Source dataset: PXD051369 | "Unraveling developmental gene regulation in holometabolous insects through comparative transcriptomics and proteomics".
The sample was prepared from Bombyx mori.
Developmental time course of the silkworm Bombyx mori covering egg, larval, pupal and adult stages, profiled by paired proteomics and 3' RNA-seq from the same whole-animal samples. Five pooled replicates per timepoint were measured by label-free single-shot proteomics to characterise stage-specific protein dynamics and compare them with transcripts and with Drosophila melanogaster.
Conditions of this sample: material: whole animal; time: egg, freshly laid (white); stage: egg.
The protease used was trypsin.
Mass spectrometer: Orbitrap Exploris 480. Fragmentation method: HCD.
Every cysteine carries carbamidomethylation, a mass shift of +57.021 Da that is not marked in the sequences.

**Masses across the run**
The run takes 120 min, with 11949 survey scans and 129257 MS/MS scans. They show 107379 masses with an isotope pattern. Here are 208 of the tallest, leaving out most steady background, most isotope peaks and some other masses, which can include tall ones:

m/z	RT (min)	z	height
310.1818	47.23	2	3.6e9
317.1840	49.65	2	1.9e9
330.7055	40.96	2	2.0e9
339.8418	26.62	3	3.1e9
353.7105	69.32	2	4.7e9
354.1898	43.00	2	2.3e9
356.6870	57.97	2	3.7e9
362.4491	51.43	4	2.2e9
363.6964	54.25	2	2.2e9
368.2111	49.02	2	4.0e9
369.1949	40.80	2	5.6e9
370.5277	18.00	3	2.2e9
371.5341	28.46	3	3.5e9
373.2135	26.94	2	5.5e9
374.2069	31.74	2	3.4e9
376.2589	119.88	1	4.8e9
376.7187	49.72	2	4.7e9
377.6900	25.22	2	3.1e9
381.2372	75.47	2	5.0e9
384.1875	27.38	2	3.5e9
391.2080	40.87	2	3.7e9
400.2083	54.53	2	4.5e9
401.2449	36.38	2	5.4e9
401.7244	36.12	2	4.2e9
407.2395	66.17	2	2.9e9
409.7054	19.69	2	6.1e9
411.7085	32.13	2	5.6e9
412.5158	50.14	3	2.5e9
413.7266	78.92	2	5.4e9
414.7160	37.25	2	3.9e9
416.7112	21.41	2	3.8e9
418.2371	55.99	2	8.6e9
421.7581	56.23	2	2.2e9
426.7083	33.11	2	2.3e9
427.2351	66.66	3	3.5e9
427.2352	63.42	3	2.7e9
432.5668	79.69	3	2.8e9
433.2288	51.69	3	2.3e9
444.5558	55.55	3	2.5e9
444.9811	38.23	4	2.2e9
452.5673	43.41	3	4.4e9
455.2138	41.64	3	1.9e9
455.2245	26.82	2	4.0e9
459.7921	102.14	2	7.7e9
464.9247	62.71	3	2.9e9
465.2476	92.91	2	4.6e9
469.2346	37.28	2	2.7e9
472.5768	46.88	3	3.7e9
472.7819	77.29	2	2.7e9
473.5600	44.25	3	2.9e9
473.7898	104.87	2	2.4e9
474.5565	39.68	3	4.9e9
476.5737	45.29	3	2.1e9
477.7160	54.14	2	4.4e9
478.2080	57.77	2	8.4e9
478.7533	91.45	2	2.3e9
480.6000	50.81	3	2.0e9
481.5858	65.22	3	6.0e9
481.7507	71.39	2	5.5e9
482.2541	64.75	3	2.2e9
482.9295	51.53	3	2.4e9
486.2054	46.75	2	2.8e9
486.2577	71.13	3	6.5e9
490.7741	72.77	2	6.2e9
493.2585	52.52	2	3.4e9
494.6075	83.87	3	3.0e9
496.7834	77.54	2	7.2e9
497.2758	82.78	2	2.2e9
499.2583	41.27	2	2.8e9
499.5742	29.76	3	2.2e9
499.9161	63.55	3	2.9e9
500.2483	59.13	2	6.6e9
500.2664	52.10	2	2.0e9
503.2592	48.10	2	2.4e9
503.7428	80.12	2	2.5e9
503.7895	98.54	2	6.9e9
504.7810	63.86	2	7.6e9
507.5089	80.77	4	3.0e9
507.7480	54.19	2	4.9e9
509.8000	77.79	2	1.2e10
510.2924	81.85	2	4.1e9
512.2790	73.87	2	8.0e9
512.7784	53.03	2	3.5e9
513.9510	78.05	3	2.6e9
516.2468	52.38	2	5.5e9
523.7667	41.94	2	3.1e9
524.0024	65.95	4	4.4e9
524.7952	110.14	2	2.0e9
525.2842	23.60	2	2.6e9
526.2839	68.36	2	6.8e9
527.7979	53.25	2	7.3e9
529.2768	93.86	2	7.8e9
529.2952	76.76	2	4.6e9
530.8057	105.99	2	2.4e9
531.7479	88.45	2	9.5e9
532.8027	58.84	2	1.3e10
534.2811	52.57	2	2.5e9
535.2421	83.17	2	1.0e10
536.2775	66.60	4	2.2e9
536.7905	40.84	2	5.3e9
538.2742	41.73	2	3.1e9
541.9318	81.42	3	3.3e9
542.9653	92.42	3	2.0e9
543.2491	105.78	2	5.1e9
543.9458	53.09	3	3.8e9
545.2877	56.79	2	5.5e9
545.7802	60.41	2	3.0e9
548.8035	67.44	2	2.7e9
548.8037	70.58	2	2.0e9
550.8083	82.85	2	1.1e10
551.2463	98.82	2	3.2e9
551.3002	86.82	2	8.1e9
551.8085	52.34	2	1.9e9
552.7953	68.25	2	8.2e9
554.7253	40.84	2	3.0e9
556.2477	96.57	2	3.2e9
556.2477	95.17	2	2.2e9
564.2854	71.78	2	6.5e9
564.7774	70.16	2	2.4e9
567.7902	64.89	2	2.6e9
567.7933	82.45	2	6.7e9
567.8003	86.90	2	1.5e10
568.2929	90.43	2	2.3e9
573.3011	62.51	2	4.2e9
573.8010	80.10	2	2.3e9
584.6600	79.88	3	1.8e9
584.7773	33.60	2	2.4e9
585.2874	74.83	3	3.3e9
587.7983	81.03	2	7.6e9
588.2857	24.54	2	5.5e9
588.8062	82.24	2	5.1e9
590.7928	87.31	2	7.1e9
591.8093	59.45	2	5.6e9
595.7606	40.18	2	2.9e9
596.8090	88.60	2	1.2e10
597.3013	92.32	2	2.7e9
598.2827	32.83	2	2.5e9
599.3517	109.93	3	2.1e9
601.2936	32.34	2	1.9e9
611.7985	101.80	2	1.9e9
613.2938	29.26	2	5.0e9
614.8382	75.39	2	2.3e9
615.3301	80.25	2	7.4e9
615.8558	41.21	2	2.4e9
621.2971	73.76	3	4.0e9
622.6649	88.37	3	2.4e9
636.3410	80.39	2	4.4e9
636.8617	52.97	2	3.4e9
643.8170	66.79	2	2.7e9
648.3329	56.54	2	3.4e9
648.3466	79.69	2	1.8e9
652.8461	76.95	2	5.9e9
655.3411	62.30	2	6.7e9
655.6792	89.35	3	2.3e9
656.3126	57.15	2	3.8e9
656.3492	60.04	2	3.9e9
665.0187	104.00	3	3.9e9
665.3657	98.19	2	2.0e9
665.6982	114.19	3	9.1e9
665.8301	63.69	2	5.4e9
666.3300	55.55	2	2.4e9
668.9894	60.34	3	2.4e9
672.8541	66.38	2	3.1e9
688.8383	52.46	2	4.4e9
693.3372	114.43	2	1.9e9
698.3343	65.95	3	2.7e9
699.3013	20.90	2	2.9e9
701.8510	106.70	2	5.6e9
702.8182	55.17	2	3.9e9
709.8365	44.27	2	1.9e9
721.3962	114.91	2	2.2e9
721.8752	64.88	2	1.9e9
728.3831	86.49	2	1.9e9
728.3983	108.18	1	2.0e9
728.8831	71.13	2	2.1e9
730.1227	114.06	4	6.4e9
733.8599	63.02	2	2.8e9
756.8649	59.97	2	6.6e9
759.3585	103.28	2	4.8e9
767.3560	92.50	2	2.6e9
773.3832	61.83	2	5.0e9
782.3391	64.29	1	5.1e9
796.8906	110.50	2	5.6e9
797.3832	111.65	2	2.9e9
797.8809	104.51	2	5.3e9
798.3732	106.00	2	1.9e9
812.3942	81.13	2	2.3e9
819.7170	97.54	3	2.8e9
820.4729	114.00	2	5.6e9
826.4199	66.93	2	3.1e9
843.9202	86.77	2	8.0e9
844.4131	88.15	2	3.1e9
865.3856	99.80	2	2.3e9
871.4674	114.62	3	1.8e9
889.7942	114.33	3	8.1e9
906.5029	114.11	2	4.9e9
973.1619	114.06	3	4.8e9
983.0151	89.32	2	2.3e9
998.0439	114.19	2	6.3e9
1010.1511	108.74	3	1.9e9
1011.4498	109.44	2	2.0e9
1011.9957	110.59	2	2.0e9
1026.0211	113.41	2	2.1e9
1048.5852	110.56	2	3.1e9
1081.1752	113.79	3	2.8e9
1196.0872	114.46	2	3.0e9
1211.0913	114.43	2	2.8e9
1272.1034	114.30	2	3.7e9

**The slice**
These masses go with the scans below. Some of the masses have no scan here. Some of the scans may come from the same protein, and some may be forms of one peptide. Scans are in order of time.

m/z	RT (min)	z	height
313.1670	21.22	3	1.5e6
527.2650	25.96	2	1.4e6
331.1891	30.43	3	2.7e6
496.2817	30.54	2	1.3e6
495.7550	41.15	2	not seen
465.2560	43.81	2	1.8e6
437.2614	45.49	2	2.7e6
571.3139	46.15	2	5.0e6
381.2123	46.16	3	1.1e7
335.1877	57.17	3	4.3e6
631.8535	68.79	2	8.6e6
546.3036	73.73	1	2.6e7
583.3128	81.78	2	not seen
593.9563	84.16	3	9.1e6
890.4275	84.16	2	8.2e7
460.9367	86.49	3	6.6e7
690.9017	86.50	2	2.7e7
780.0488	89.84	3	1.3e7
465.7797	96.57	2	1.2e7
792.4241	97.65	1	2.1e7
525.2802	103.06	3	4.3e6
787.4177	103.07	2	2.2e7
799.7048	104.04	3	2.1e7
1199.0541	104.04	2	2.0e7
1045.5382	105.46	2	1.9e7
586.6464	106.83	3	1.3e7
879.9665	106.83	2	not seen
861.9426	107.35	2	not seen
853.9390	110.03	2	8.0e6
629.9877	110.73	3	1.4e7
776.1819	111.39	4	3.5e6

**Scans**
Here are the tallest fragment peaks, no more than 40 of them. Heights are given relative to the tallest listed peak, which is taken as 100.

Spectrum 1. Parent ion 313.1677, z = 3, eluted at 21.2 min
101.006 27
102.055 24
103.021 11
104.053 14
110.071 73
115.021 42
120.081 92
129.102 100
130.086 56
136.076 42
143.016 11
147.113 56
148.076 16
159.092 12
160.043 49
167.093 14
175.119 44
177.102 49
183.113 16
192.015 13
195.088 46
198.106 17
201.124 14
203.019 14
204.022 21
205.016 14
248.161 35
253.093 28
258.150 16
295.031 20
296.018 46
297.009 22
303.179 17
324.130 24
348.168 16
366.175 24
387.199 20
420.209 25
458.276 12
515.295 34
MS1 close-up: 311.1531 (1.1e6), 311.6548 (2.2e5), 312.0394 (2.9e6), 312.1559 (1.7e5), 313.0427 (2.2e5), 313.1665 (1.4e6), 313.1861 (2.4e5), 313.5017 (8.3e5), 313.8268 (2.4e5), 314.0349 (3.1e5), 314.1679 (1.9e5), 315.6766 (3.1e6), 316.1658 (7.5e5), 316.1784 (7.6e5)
Identified fragments:
ion	m/z
y1 +R	175.119
y4 +VTT[Dehydrated]	458.276
y5 +G	515.295
y5(2+)	258.150
b2 +GH	195.088
b3 +E	324.130
a2	167.093
int. HEV-H2O	348.168
int. HEV	366.175
immonium E	102.055
immonium H	110.071
Ranked matches:
#1 GHEVGVTT[Dehydrated]R 50%
#2 GHEVGVT[Dehydrated]TR 35%
The doubt is over which residue is modified.
From: Adenylosuccinate synthetase (A0A8R2R9Y5)

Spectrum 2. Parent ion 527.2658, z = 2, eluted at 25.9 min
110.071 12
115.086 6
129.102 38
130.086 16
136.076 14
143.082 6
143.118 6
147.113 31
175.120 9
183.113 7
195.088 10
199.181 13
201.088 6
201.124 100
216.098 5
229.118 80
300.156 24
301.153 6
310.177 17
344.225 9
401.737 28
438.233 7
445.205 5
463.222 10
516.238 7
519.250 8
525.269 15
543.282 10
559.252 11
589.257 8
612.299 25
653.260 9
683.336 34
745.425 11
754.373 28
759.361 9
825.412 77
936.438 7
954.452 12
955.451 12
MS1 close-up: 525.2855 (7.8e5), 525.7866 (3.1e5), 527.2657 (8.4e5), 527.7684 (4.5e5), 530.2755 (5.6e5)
Identified fragments:
ion	m/z
y1 +K	147.113
y2 +Y	310.177
y3 +Q	438.233
y4 +S	525.269
y5 +S	612.299
y6 +A	683.336
y7 +A	754.373
y8 +A	825.412
y9 +E	954.452
b2 +VE	229.118
b3 +A	300.156
y1-H2O	129.102
y1-NH3	130.086
y9-H2O	936.438
a2	201.124
int. AA-CO	115.086
int. AA	143.082
int. EA	201.088
int. SQ	216.098
int. AAAS	301.153
immonium Y	136.076
y9+i	955.451
Ranked matches:
#1 VEAAASSQYK 99%
From: Structural maintenance of chromosomes protein (A0A8R1WFR0)

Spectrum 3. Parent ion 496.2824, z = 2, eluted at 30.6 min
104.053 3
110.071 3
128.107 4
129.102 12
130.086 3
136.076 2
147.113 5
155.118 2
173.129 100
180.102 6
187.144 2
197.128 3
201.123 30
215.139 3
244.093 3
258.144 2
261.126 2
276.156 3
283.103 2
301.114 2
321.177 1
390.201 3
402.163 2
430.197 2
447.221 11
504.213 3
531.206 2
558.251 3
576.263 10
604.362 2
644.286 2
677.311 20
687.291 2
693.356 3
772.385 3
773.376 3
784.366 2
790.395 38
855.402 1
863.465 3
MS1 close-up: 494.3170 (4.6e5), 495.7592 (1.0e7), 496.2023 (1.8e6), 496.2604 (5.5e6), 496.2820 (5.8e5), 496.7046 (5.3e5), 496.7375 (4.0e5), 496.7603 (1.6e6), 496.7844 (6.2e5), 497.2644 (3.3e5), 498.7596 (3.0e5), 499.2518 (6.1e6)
Identified fragments:
ion	m/z
y1 +K	147.113
y7	693.356
y9 +GI	863.465
y1-H2O	129.102
y1-NH3	130.086
y2-NH3	201.123
immonium Y	136.076
Ranked matches:
#1 KGIGPAYSAK 90%
From: Adenylosuccinate synthetase (A0A8R2R9Y5)
Looks chimeric with: TVLTEGNEK (2+, m/z 495.76): y2 276.156, y3 390.201, y4 447.221, y5 576.263, y6 677.311, y7 790.395

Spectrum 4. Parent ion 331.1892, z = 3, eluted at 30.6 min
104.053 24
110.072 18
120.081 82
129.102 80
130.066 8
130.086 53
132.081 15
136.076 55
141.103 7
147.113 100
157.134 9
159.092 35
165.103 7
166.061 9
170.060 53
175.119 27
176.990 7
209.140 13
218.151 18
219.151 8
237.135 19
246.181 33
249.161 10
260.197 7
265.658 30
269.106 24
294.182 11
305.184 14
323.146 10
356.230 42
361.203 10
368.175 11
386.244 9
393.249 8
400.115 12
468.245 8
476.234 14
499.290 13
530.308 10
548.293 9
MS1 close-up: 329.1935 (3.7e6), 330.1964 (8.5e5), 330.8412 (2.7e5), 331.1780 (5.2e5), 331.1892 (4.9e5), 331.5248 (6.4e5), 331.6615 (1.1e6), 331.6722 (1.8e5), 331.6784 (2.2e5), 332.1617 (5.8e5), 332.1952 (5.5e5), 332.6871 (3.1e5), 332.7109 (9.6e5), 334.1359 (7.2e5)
Identified fragments:
ion	m/z
y1 +K	147.113
y2 +A	218.151
y3 +S	305.184
y4 +Y	468.245
b4	356.230
y1-H2O	129.102
y1-NH3	130.086
b3-H2O(2+)	141.103
immonium Y	136.076
Ranked matches:
#1 KGIGPAYSAK 98%
From: Adenylosuccinate synthetase (A0A8R2R9Y5)

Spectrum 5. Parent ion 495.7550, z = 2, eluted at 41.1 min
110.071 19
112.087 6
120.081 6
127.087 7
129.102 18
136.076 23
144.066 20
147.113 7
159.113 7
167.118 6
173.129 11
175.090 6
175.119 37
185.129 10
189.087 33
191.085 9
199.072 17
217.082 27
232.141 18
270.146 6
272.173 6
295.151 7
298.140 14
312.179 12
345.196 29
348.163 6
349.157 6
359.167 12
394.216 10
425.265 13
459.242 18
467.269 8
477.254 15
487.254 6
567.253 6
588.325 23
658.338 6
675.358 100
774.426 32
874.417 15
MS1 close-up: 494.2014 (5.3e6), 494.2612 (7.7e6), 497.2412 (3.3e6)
Identified fragments:
ion	m/z
y1 +R	175.119
y2 +H	312.179
y3 +L	425.265
y4 +Y	588.325
y5 +S	675.358
y6 +V	774.426
b2 +DT	217.082
y2-NH3	295.151
y5-NH3	658.338
b2-H2O	199.072
b3-H2O	298.140
a2	189.087
immonium H	110.071
immonium R-NH3	112.087
immonium Y	136.076
Ranked matches:
#1 DTVSYLHR 99%
From: Adenylosuccinate synthetase (A0A8R2R9Y5)

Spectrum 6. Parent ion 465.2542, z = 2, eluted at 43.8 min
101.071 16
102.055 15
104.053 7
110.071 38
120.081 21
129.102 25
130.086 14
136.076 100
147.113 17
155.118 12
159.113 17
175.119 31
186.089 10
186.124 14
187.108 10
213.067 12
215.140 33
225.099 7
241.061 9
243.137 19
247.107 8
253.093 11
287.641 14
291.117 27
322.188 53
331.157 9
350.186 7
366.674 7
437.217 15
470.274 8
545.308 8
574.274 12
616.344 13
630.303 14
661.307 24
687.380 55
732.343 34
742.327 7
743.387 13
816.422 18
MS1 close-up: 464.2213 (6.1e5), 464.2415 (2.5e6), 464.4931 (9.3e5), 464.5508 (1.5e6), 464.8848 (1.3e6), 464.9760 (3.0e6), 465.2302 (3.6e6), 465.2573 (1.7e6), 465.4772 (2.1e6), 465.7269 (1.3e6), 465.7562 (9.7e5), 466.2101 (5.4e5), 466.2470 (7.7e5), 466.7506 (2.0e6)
Identified fragments:
ion	m/z
y1 +R	175.119
y4 +ELQ	545.308
y5 +A	616.344
y6 +A	687.380
y7 +E	816.422
b2 +LE	243.137
a2	215.140
immonium Q	101.071
immonium E	102.055
Ranked matches:
#1 LEAAELQR 90%
From: Structural maintenance of chromosomes protein (A0A8R1WFR0)

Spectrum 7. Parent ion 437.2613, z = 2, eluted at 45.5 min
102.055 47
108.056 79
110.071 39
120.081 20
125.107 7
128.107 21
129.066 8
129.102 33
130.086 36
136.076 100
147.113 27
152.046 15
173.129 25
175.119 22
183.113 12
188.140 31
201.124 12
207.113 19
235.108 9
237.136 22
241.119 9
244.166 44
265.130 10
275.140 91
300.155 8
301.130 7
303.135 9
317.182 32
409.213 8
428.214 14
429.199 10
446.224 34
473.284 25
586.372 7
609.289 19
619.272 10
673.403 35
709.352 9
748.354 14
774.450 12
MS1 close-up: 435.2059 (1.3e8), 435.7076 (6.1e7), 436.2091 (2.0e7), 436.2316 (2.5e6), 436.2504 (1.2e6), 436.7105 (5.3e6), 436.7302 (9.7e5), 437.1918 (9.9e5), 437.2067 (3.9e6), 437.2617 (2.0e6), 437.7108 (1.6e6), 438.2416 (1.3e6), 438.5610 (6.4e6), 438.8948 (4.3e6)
Identified fragments:
ion	m/z
y1 +R	175.119
y5	473.284
y6 +L	586.372
y7 +S	673.403
y8 +T	774.450
b2 +VT	201.124
b2-H2O	183.113
a2	173.129
Ranked matches:
#1 VTSLGAAVR 99%
From: Structural maintenance of chromosomes protein (A0A8R1WFR0)

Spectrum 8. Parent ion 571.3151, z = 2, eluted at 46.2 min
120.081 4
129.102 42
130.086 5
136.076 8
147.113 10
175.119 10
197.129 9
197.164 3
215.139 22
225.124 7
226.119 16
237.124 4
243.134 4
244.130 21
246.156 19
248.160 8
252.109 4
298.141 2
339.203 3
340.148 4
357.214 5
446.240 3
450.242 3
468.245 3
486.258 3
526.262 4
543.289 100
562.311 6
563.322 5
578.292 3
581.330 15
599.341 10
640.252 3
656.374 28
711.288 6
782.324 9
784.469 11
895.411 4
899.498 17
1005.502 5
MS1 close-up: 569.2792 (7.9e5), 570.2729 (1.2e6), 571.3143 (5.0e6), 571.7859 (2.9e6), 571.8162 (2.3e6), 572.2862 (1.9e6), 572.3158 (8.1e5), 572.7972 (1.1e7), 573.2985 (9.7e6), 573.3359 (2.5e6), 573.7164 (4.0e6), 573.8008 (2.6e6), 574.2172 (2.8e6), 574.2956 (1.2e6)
Identified fragments:
ion	m/z
y1 +R	175.119
y2 +A	246.156
y4 +AE	446.240
y5 +P	543.289
y6 +L	656.374
y7 +K	784.469
y8 +D	899.498
b2 +EL	243.134
b4 +DK	486.258
b5 +L	599.341
y5-NH3	526.262
b2-H2O	225.124
b3-H2O	340.148
b4-H2O	468.245
b5-H2O	581.330
a2	215.139
parent-H2O(2+)	562.311
int. DK	244.130
int. PAE	298.141
int. LDK	357.214
Ranked matches:
#1 ELDKLPAEAR 99%
From: Adenylosuccinate synthetase (A0A8R2R9Y5)

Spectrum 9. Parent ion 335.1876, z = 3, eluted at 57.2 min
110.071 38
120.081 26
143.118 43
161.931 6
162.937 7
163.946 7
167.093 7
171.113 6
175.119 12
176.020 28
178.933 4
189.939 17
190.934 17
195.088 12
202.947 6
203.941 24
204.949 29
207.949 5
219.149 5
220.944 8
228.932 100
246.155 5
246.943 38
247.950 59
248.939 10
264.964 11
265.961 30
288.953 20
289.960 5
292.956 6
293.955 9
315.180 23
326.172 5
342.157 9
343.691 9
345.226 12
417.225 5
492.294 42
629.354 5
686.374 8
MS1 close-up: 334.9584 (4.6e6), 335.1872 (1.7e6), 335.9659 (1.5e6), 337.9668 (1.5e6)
Identified fragments:
ion	m/z
y1 +R	175.119
y2 +A	246.155
y3 +V	345.226
y4 +F	492.294
y5 +H	629.354
y5(2+)	315.180
y6 +G	686.374
y6(2+)	343.691
y7(2+) +F	417.225
b2 +AV	171.113
a2	143.118
int. FGH	342.157
immonium H	110.071
immonium F	120.081
Ranked matches:
#1 AVFGHFVAR 99%
From: EF-hand domain-containing protein (A0A8R2C7H4)

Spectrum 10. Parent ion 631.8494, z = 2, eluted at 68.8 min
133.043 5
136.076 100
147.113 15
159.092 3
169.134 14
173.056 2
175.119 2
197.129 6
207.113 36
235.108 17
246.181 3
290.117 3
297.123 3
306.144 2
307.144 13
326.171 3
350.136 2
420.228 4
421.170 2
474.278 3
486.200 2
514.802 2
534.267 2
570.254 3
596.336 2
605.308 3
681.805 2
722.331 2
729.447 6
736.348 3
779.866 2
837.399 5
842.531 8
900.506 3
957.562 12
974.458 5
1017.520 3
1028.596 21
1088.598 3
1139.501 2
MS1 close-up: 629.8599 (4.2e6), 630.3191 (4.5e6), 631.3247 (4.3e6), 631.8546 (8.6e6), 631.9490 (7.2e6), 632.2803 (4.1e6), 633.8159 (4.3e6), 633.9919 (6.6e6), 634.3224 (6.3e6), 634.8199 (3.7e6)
Identified fragments:
ion	m/z
y1 +K	147.113
y2 +V	246.181
y4 +PM	474.278
y6 +VR	729.447
y7 +L	842.531
y8 +D	957.562
y9 +A	1028.596
y9(2+)	514.802
y10(2+) +Y	596.336
b2 +AY	235.108
b3 +A	306.144
b4 +D	421.170
b9	1017.520
a2	207.113
int. YAD	350.136
immonium Y	136.076
Ranked matches:
#1 AYADLVRPMVK 99%
From: Adenylosuccinate synthetase (A0A8R2R9Y5)
Looks chimeric with: GDYPVECVHTMANICK (3+, m/z 631.95): b2 173.056, y2 307.144, y3 420.228, y5 605.308, y6 736.348, y7 837.399, y8 974.458

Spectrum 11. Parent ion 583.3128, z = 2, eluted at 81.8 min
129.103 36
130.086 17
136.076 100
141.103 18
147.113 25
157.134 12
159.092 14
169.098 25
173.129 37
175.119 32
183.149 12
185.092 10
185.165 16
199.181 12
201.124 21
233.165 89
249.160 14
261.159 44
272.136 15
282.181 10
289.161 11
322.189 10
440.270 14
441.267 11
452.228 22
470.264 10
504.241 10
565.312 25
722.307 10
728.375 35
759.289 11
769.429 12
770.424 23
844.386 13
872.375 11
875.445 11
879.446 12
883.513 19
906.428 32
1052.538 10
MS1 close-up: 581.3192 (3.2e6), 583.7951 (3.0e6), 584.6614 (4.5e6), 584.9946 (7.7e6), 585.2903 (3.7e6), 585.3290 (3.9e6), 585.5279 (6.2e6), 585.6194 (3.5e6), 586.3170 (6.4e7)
Identified fragments:
ion	m/z
y1 +R	175.119
y2 +F	322.189
y9	1052.538
b2 +IS	201.124
a2	173.129
Ranked matches:
#1 ISDINTSLFR 60%
#2 anything else 40%
From: Uncharacterized protein (A0A8R2HL52), if the peptide is right

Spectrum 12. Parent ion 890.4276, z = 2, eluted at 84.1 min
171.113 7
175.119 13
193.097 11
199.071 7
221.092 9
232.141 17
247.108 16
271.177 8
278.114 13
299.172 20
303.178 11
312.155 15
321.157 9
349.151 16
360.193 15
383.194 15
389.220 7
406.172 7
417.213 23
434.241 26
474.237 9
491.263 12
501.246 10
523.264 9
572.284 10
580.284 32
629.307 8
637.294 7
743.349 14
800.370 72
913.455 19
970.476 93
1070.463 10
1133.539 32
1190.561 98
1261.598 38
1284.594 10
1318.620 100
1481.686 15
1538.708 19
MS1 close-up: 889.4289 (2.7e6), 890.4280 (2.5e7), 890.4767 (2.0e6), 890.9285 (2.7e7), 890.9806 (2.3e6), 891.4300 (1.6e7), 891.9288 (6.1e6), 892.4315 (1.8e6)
Identified fragments:
ion	m/z
y1 +R	175.119
y2 +G	232.141
y3 +A	303.178
y5 +GY	523.264
y6 +G	580.284
y7 +Y	743.349
y8 +G	800.370
y9 +L	913.455
y10 +G	970.476
y11 +Y	1133.539
y12 +G	1190.561
y13 +A	1261.598
y14 +G	1318.620
y15 +Y	1481.686
y16 +G	1538.708
b4	299.172
b6-H2O	501.246
b7-H2O	572.284
b8-H2O	629.307
a4	271.177
int. GL	171.113
int. GY-CO	193.097
int. GY	221.092
int. GYG	278.114
int. GYGA	349.151
Ranked matches:
#1 AGLGYGAGYGLGYGGYAGR 99%
From: Chorion class B (BmCho-123, A0A0K2S3R4)

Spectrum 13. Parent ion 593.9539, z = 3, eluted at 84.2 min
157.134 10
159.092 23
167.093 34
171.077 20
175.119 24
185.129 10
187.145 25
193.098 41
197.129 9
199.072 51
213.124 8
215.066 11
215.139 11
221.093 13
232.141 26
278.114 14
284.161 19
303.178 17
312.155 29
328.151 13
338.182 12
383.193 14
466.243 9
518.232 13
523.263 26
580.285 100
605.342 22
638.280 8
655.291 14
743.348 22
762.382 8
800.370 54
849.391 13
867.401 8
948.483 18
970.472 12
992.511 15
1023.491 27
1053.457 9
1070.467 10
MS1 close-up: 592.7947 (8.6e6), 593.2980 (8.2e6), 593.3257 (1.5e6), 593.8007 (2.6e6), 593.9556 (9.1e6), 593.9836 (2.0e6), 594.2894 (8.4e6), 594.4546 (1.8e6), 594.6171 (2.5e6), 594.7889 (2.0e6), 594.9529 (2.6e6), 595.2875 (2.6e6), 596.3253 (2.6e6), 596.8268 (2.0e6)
Same neutral mass as scan 12, in a different charge state and at about the same time. The peaks in common include scan 12's y1, y2, y3, y5, y6, y7, y8 and y10.
Identified fragments:
ion	m/z
y1 +R	175.119
y2 +G	232.141
y3 +A	303.178
y4 +Y	466.243
y5 +G	523.263
y6 +G	580.285
y7 +Y	743.348
y8 +G	800.370
y10 +GL	970.472
b10	867.401
b10-H2O	849.391
int. GYG	278.114
Ranked matches:
#1 AGLGYGAGYGLGYGGYAGR 99%
From: Chorion class B (BmCho-123, A0A0K2S3R4)

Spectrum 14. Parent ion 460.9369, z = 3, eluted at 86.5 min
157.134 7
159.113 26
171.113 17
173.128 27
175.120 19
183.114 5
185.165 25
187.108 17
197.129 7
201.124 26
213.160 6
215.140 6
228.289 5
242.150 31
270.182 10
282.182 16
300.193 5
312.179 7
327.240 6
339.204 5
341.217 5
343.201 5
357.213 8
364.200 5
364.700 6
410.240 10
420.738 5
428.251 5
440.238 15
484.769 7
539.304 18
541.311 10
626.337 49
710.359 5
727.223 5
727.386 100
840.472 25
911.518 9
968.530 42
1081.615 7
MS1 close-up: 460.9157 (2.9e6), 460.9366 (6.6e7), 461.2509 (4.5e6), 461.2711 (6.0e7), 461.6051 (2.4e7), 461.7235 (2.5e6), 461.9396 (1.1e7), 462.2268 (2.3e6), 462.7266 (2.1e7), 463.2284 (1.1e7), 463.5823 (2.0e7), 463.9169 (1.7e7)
Identified fragments:
ion	m/z
y1 +R	175.120
y2 +H	312.179
y3 +Q	440.238
y4 +V	539.304
y5 +S	626.337
y6 +T	727.386
y6(2+)	364.200
y7 +I	840.472
y7(2+)	420.738
y9 +GA	968.530
y9(2+)	484.769
y10 +L	1081.615
y10(2+)	541.311
b2 +LS	201.124
b3 +V	300.193
y6-NH3	710.359
b2-H2O	183.114
b3-H2O	282.182
a2	173.128
int. SV-CO	159.113
int. LG	171.113
int. VL-CO	185.165
int. SV	187.108
int. IT-H2O	197.129
int. VL	213.160
int. IT	215.140
int. LGA	242.150
int. VLG	270.182
int. VLGA	341.217
int. GAIT	343.201
int. SVLG	357.213
Ranked matches:
#1 LSVLGAITSVQHR 99%
From: Eukaryotic peptide chain release factor subunit 1 (692937, Q2F5R7)

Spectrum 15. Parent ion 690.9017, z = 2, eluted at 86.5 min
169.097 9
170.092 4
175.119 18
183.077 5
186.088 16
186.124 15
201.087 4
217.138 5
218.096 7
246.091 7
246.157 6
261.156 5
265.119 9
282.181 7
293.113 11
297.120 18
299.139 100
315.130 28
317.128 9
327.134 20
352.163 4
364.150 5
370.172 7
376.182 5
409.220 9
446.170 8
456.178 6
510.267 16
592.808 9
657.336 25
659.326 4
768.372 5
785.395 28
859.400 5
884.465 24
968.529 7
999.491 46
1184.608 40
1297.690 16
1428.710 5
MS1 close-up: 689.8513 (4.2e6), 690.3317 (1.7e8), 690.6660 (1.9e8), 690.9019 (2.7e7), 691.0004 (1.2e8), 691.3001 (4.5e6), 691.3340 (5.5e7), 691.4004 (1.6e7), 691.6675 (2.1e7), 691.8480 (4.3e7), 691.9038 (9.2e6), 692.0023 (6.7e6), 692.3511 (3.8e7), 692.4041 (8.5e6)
Identified fragments:
ion	m/z
y1 +R	175.119
y9	968.529
b3-H2O	282.181
Ranked matches:
#1 LSVLGAITSVQHR 60%
#2 anything else 40%
From: Eukaryotic peptide chain release factor subunit 1 (692937, Q2F5R7), if the peptide is right

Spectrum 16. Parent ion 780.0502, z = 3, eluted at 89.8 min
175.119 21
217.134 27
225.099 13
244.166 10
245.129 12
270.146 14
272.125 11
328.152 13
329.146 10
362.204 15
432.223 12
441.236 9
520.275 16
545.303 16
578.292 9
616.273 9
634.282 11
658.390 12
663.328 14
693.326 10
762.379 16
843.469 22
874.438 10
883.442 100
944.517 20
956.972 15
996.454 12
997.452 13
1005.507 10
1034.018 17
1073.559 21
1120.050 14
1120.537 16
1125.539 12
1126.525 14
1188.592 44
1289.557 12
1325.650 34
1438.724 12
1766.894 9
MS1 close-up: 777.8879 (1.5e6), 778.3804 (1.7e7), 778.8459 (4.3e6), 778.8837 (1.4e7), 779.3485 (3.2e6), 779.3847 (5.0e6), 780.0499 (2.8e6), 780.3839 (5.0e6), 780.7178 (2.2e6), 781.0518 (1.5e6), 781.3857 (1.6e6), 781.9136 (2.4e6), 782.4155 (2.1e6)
Identified fragments:
ion	m/z
y1 +R	175.119
y3 +QE	432.223
y4 +L	545.303
y5 +L	658.390
y7 +GQ	843.469
y8 +T	944.517
y9 +E	1073.559
y10 +D	1188.592
y11 +H	1325.650
y11(2+)	663.328
y12 +L	1438.724
y15(2+) +PTE	883.442
y16(2+) +F	956.972
y17(2+) +P	1005.507
y18(2+) +G	1034.018
y20(2+) +GD	1120.050
b3 +VGD	272.125
b4 +G	329.146
y15-H2O(2+)	874.438
int. PF-CO	217.134
int. PF	245.129
int. PTE	328.152
int. PTEL	441.236
int. PTELH	578.292
int. PTELHD	693.326
Ranked matches:
#1 VGDGPFPTELHDETGQLLQER 99%
From: Adenylosuccinate synthetase (A0A8R2R9Y5)

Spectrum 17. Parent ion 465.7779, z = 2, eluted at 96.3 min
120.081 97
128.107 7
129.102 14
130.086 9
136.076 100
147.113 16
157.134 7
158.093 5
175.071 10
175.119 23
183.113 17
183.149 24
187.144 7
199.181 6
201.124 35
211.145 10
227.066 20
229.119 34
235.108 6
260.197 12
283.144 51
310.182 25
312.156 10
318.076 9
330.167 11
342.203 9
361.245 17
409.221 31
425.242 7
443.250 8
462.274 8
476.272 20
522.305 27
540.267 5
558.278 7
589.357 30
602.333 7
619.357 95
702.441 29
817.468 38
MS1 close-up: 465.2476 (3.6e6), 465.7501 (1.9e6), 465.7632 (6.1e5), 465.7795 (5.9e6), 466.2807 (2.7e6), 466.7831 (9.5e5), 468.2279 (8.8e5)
Identified fragments:
ion	m/z
y1 +K	147.113
y2 +L	260.197
y3 +T	361.245
y4 +D	476.272
y5 +L	589.357
y6 +I	702.441
y7 +D	817.468
b2 +LD	229.119
b3 +I	342.203
y1-H2O	129.102
y1-NH3	130.086
a2	201.124
int. LDT-H2O	312.156
int. LDT	330.167
int. ILDT	443.250
Ranked matches:
#1 LDILDTLK 99%
From: Adenylosuccinate synthetase (A0A8R2R9Y5)

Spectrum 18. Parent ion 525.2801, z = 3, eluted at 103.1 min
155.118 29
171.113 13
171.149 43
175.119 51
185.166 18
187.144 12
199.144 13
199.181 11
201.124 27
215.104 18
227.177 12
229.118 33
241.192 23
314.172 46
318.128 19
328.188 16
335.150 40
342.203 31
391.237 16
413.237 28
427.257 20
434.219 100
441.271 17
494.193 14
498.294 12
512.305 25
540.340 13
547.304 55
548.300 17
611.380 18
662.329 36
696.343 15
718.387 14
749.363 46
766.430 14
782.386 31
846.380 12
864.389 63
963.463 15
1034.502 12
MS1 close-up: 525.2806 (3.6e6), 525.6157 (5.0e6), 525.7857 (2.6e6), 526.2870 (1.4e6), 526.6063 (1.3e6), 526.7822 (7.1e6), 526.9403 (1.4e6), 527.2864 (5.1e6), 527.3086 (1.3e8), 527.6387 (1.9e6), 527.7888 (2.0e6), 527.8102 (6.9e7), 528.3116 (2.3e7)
Identified fragments:
ion	m/z
y1 +R	175.119
y2 +C	335.150
y3 +V	434.219
y4 +I	547.304
y5 +D	662.329
y6 +S	749.363
y7 +D	864.389
y8 +V	963.463
y9 +A	1034.502
b2 +VV	199.144
b3 +D	314.172
b4 +L	427.257
b5 +L	540.340
b6 +A	611.380
y7-H2O	846.380
a2	171.149
int. AV	171.113
int. LL-CO	199.181
int. DL-CO	201.124
int. VD	215.104
int. LL	227.177
int. DL	229.118
int. VDL	328.188
int. DLL	342.203
int. VDLL	441.271
Ranked matches:
#1 VVDLLAVDSDIVCR 99%
From: Adenylosuccinate synthetase (A0A8R2R9Y5)

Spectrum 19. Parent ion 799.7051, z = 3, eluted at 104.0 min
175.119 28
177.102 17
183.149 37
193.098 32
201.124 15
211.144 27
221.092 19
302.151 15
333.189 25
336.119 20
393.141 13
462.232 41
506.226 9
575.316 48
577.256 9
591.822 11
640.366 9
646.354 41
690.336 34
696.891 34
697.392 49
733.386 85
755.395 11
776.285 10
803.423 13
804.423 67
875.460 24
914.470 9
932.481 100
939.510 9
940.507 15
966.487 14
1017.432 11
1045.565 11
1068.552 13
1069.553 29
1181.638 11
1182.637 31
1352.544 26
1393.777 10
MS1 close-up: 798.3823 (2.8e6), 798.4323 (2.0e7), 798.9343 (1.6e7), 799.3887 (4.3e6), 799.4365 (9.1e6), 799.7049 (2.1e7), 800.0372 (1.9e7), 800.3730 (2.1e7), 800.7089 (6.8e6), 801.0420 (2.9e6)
Identified fragments:
ion	m/z
y1 +R	175.119
y3 +AS	333.189
y4 +E	462.232
y5 +L	575.316
y6 +A	646.354
y7 +S	733.386
y8 +A	804.423
y9 +A	875.460
y10 +G	932.481
y11 +I	1045.565
b2 +GY	221.092
b4 +GD	393.141
b7 +YGY	776.285
b10 +AGL	1017.432
b13 +GYD	1352.544
y10-H2O	914.470
a2	193.098
int. YGD	336.119
Ranked matches:
#1 GYGDYGYAGLGYDIGAASALEASR 99%
From: Chorion class B (BmCho-123, A0A0K2S3R4)

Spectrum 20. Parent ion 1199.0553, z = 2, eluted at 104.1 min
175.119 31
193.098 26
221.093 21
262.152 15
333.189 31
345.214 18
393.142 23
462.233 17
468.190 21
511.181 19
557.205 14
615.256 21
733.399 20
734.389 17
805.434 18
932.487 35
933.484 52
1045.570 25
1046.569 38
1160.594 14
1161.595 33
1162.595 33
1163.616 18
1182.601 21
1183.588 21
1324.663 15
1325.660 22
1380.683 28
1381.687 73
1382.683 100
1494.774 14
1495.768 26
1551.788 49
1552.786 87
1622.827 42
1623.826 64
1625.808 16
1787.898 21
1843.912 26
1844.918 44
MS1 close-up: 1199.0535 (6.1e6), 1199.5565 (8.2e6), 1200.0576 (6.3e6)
Same neutral mass as scan 19, in a different charge state and at about the same time. Recurring here: scan 19's b2, b4, y1, y3, y4, y10 and y11.
Identified fragments:
ion	m/z
y1 +R	175.119
y2 +S	262.152
y3 +A	333.189
y4 +E	462.233
y10	932.487
y11 +I	1045.570
y12 +D	1160.594
y14 +GY	1380.683
b2 +GY	221.093
b4 +GD	393.142
a2	193.098
Ranked matches:
#1 GYGDYGYAGLGYDIGAASALEASR 90%
From: Chorion class B (BmCho-123, A0A0K2S3R4)

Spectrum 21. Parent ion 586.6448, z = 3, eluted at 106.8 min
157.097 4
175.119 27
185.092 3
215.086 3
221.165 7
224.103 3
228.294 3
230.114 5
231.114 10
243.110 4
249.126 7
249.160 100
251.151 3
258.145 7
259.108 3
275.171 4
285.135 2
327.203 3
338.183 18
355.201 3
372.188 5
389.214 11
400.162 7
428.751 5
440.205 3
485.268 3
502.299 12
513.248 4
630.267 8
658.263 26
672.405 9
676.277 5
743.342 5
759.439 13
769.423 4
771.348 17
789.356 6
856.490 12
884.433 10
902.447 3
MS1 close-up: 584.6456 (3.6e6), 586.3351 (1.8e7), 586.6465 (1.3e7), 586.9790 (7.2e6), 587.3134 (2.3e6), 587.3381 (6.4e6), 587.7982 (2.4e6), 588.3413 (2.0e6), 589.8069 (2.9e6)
Identified fragments:
ion	m/z
y2 +QK	275.171
y3 +N	389.214
y4 +I	502.299
y6 +GI	672.405
y7 +S	759.439
y8 +P	856.490
y8(2+)	428.751
b5	676.277
b6 +L	789.356
b7 +L	902.447
y2-NH3	258.145
y3-NH3	372.188
y4-NH3	485.268
b2-H2O	259.108
b5-H2O	658.263
b6-H2O	771.348
b7-H2O	884.433
a2	249.126
int. PS-CO	157.097
int. PS	185.092
int. NQ	243.110
int. HL	251.151
int. FH	285.135
int. LPSG	355.201
int. DFH	400.162
int. DFHL	513.248
Ranked matches:
#1 EFDFHLLPSGIINQK 99%
From: Adenylosuccinate synthetase (A0A8R2R9Y5)

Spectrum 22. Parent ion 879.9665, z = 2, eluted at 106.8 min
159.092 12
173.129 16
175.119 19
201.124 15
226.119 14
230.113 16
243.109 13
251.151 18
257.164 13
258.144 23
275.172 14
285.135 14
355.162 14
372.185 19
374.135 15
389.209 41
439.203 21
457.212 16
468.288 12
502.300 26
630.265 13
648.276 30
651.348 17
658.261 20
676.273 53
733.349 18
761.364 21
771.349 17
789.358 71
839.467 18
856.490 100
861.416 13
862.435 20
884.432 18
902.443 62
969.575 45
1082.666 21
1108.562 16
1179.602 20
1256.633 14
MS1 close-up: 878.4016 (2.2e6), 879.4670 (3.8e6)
Identified fragments:
ion	m/z
y2 +QK	275.172
y4 +IN	502.300
y8	856.490
y9 +L	969.575
y10 +L	1082.666
b5	676.273
b6 +L	789.358
b7 +L	902.443
b11	1256.633
y2-NH3	258.144
y3-NH3	372.185
y8-NH3	839.467
b3-H2O	374.135
b5-H2O	658.261
b6-H2O	771.349
b7-H2O	884.432
a5	648.276
a6	761.364
int. NQ	243.109
int. HL	251.151
int. FH	285.135
Ranked matches:
#1 EFDFHLLPSGIINQK with an M+1 precursor 90%
From: Adenylosuccinate synthetase (A0A8R2R9Y5)

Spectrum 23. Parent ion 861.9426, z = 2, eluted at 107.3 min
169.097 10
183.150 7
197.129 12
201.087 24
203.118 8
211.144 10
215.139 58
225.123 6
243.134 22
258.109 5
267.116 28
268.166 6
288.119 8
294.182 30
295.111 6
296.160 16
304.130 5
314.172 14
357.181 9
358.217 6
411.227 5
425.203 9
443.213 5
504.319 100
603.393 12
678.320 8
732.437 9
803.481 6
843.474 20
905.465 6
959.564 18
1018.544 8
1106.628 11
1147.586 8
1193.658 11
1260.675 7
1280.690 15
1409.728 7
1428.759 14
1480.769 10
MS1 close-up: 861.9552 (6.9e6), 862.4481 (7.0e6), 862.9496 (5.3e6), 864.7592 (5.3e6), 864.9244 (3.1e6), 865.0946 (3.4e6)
Identified fragments:
ion	m/z
y8	905.465
y9 +L	1018.544
y10 +E	1147.586
y11 +L	1260.675
y13 +PA	1428.759
b2 +M[Oxidation]F	295.111
a2	267.116
Ranked matches:
#1 M[Oxidation]FPALELNIDSELSK 90%
From: Adenylosuccinate synthetase (A0A8R2R9Y5)
Looks chimeric with: EIAESSFVQEVPIFK (2+, m/z 861.95): b2 243.134, y2 294.182, b3 314.172, b4 443.213, y4 504.319, y8 959.564, y9 1106.628, y10 1193.658, y11 1280.690, y12 1409.728, y13 1480.769

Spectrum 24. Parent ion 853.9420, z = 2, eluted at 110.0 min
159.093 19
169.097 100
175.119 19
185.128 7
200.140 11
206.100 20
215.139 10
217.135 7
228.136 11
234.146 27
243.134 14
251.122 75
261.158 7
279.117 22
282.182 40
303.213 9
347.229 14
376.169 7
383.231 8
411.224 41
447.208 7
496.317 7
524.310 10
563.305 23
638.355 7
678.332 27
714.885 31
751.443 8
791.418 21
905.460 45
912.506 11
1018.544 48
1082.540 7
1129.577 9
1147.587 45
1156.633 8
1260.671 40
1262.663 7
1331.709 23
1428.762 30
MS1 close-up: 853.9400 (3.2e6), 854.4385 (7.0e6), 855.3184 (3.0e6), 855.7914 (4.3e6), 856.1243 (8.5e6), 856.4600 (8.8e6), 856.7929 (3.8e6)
Relative to scan 23, this peptide measures about 16.00 Da lighter. The peaks in common include that scan's y8, y9, y10, y11 and y13. Shifted by that mass: that scan's b2 to 279.117.
Identified fragments:
ion	m/z
y2 +SK	234.146
y3 +L	347.229
y5 +SE	563.305
y6 +D	678.332
y7 +I	791.418
y8 +N	905.460
y9 +L	1018.544
y10 +E	1147.587
y11 +L	1260.671
y12 +A	1331.709
y13 +P	1428.762
y13(2+)	714.885
b2 +MF	279.117
b3 +P	376.169
b4 +A	447.208
y10-H2O	1129.577
a2	251.122
int. PA	169.097
int. AL	185.128
int. LN-CO	200.140
int. LE-CO	215.139
int. LN	228.136
int. LE	243.134
int. PAL	282.182
int. PALE	411.224
int. PALEL	524.310
int. PALELN	638.355
Ranked matches:
#1 MFPALELNIDSELSK 99%
From: Adenylosuccinate synthetase (A0A8R2R9Y5)

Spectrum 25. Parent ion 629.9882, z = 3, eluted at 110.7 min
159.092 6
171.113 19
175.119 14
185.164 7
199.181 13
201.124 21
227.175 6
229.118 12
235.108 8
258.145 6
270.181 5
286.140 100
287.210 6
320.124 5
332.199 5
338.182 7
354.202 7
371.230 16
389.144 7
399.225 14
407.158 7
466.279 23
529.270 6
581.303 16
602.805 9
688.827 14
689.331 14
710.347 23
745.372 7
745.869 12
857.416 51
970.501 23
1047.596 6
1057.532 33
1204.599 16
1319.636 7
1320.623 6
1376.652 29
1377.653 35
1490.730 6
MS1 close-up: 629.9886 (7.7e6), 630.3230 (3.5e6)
Identified fragments:
ion	m/z
y1 +R	175.119
y2 +Y	338.182
y3 +K	466.279
y4 +D	581.303
y5 +E	710.347
y6 +F	857.416
y7 +L	970.501
y8 +S	1057.532
y8(2+)	529.270
y9 +F	1204.599
y9(2+)	602.805
y10 +D	1319.636
y11 +G	1376.652
y11(2+)	688.827
y12(2+) +L	745.372
b2 +IG	171.113
b3 +D	286.140
b4 +L	399.225
a3	258.145
a4	371.230
int. LL-CO	199.181
int. SL	201.124
int. LL	227.175
int. DL	229.118
int. FS	235.108
int. GDF	320.124
int. GDFS	407.158
y11(2+)+i	689.331
y12(2+)+i	745.869
y11+i	1377.653
Ranked matches:
#1 IGDLLGDFSLFEDKYR 99%
From: Adenylosuccinate synthetase (A0A8R2R9Y5)

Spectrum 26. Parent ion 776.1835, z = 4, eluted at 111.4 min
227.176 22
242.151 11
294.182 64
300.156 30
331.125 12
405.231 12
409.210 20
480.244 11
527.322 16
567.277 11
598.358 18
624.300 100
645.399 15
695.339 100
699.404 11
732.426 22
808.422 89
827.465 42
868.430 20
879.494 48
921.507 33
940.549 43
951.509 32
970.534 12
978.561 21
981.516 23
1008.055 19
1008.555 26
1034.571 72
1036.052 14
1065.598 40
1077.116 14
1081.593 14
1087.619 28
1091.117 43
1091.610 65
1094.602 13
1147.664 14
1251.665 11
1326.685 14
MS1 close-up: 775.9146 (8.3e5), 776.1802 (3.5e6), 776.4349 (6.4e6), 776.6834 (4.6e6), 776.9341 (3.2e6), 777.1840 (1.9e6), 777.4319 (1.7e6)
Identified fragments:
ion	m/z
y2 +FK	294.182
y3 +D	409.210
y4 +A	480.244
y5 +S	567.277
y6 +G	624.300
y7 +A	695.339
y8 +L	808.422
y9 +I	921.507
y11 +GL	1091.610
y19(2+)	951.509
y20(2+) +I	1008.055
y21(2+) +F	1081.593
b5	527.322
b6 +A	598.358
b7 +T	699.404
b8 +Q	827.465
b9 +L	940.549
b10 +F	1087.619
b18(2+)	970.534
b21(2+) +AGL	1091.117
b22(2+) +I	1147.664
b8-H2O(2+)	405.231
parent(3+)	1034.571
int. LI	227.176
int. QL	242.151
int. VAE	300.156
int. GSAD	331.125
y20(2+)+i	1008.555
Ranked matches:
#1 KVAEVATQLFISADRPNVAGLILAGSADFK 99%
From: Eukaryotic peptide chain release factor subunit 1 (692937, Q2F5R7)

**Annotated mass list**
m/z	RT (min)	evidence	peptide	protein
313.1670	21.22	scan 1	GHEVGVTT[Dehydrated]R (site uncertain)	Adenylosuccinate synthetase (A0A8R2R9Y5)
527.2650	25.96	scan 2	VEAAASSQYK	Structural maintenance of chromosomes protein (A0A8R1WFR0)
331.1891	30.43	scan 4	KGIGPAYSAK	Adenylosuccinate synthetase (A0A8R2R9Y5)
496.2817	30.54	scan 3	KGIGPAYSAK	Adenylosuccinate synthetase (A0A8R2R9Y5)
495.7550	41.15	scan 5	DTVSYLHR	Adenylosuccinate synthetase (A0A8R2R9Y5)
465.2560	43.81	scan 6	LEAAELQR	Structural maintenance of chromosomes protein (A0A8R1WFR0)
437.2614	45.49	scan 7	VTSLGAAVR	Structural maintenance of chromosomes protein (A0A8R1WFR0)
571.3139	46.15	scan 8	ELDKLPAEAR	Adenylosuccinate synthetase (A0A8R2R9Y5)
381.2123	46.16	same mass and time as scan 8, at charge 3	ELDKLPAEAR	Adenylosuccinate synthetase (A0A8R2R9Y5)
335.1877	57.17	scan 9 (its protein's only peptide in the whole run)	AVFGHFVAR	EF-hand domain-containing protein (A0A8R2C7H4) (rests on one peptide)
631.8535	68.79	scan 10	AYADLVRPMVK	Adenylosuccinate synthetase (A0A8R2R9Y5)
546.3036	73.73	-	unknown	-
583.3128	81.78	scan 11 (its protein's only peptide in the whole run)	ISDINTSLFR (uncertain)	Uncharacterized protein (A0A8R2HL52), if the peptide is right (rests on one peptide)
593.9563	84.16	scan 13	AGLGYGAGYGLGYGGYAGR	BmCho-123
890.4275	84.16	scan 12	AGLGYGAGYGLGYGGYAGR	BmCho-123
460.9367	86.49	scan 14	LSVLGAITSVQHR	Eukaryotic peptide chain release factor subunit 1 (Q2F5R7)
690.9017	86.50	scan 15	LSVLGAITSVQHR (uncertain)	Eukaryotic peptide chain release factor subunit 1 (Q2F5R7), if the peptide is right
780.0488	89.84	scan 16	VGDGPFPTELHDETGQLLQER	Adenylosuccinate synthetase (A0A8R2R9Y5)
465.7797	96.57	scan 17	LDILDTLK	Adenylosuccinate synthetase (A0A8R2R9Y5)
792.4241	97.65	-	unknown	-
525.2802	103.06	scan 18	VVDLLAVDSDIVCR	Adenylosuccinate synthetase (A0A8R2R9Y5)
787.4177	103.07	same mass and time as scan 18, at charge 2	VVDLLAVDSDIVCR	Adenylosuccinate synthetase (A0A8R2R9Y5)
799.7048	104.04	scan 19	GYGDYGYAGLGYDIGAASALEASR	BmCho-123
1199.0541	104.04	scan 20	GYGDYGYAGLGYDIGAASALEASR	BmCho-123
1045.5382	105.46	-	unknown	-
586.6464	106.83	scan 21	EFDFHLLPSGIINQK	Adenylosuccinate synthetase (A0A8R2R9Y5)
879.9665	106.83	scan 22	EFDFHLLPSGIINQK with an M+1 precursor	Adenylosuccinate synthetase (A0A8R2R9Y5)
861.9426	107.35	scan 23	M[Oxidation]FPALELNIDSELSK	Adenylosuccinate synthetase (A0A8R2R9Y5)
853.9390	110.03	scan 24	MFPALELNIDSELSK	Adenylosuccinate synthetase (A0A8R2R9Y5)
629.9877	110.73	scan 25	IGDLLGDFSLFEDKYR	Adenylosuccinate synthetase (A0A8R2R9Y5)
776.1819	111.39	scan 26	KVAEVATQLFISADRPNVAGLILAGSADFK	Eukaryotic peptide chain release factor subunit 1 (Q2F5R7)

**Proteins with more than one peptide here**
- Scans 1, 3, 4, 5, 8, 10, 16, 17, 18, 21, 22, 23, 24 and 25: 11 peptides of Adenylosuccinate synthetase (A0A8R2R9Y5). These scans cover residues 47-60, 77-91, 160-169, 177-192, 201-215, 218-236, 299-328, 358-365 and 412-421 of its 451 residues.
- Scans 2, 6 and 7: 3 peptides of Structural maintenance of chromosomes protein (A0A8R1WFR0). These scans cover residues 309-318, 471-479 and 821-828 of its 1172 residues.
- Scans 12, 13, 19 and 20: 2 peptides of Chorion class B (BmCho-123, A0A0K2S3R4). These scans cover residues 38-61 and 132-150 of its 159 residues.
- Scans 14 and 26: 2 peptides of Eukaryotic peptide chain release factor subunit 1 (692937, Q2F5R7). These scans cover residues 68-80 and 203-232 of its 437 residues. Scan 15 may belong here too.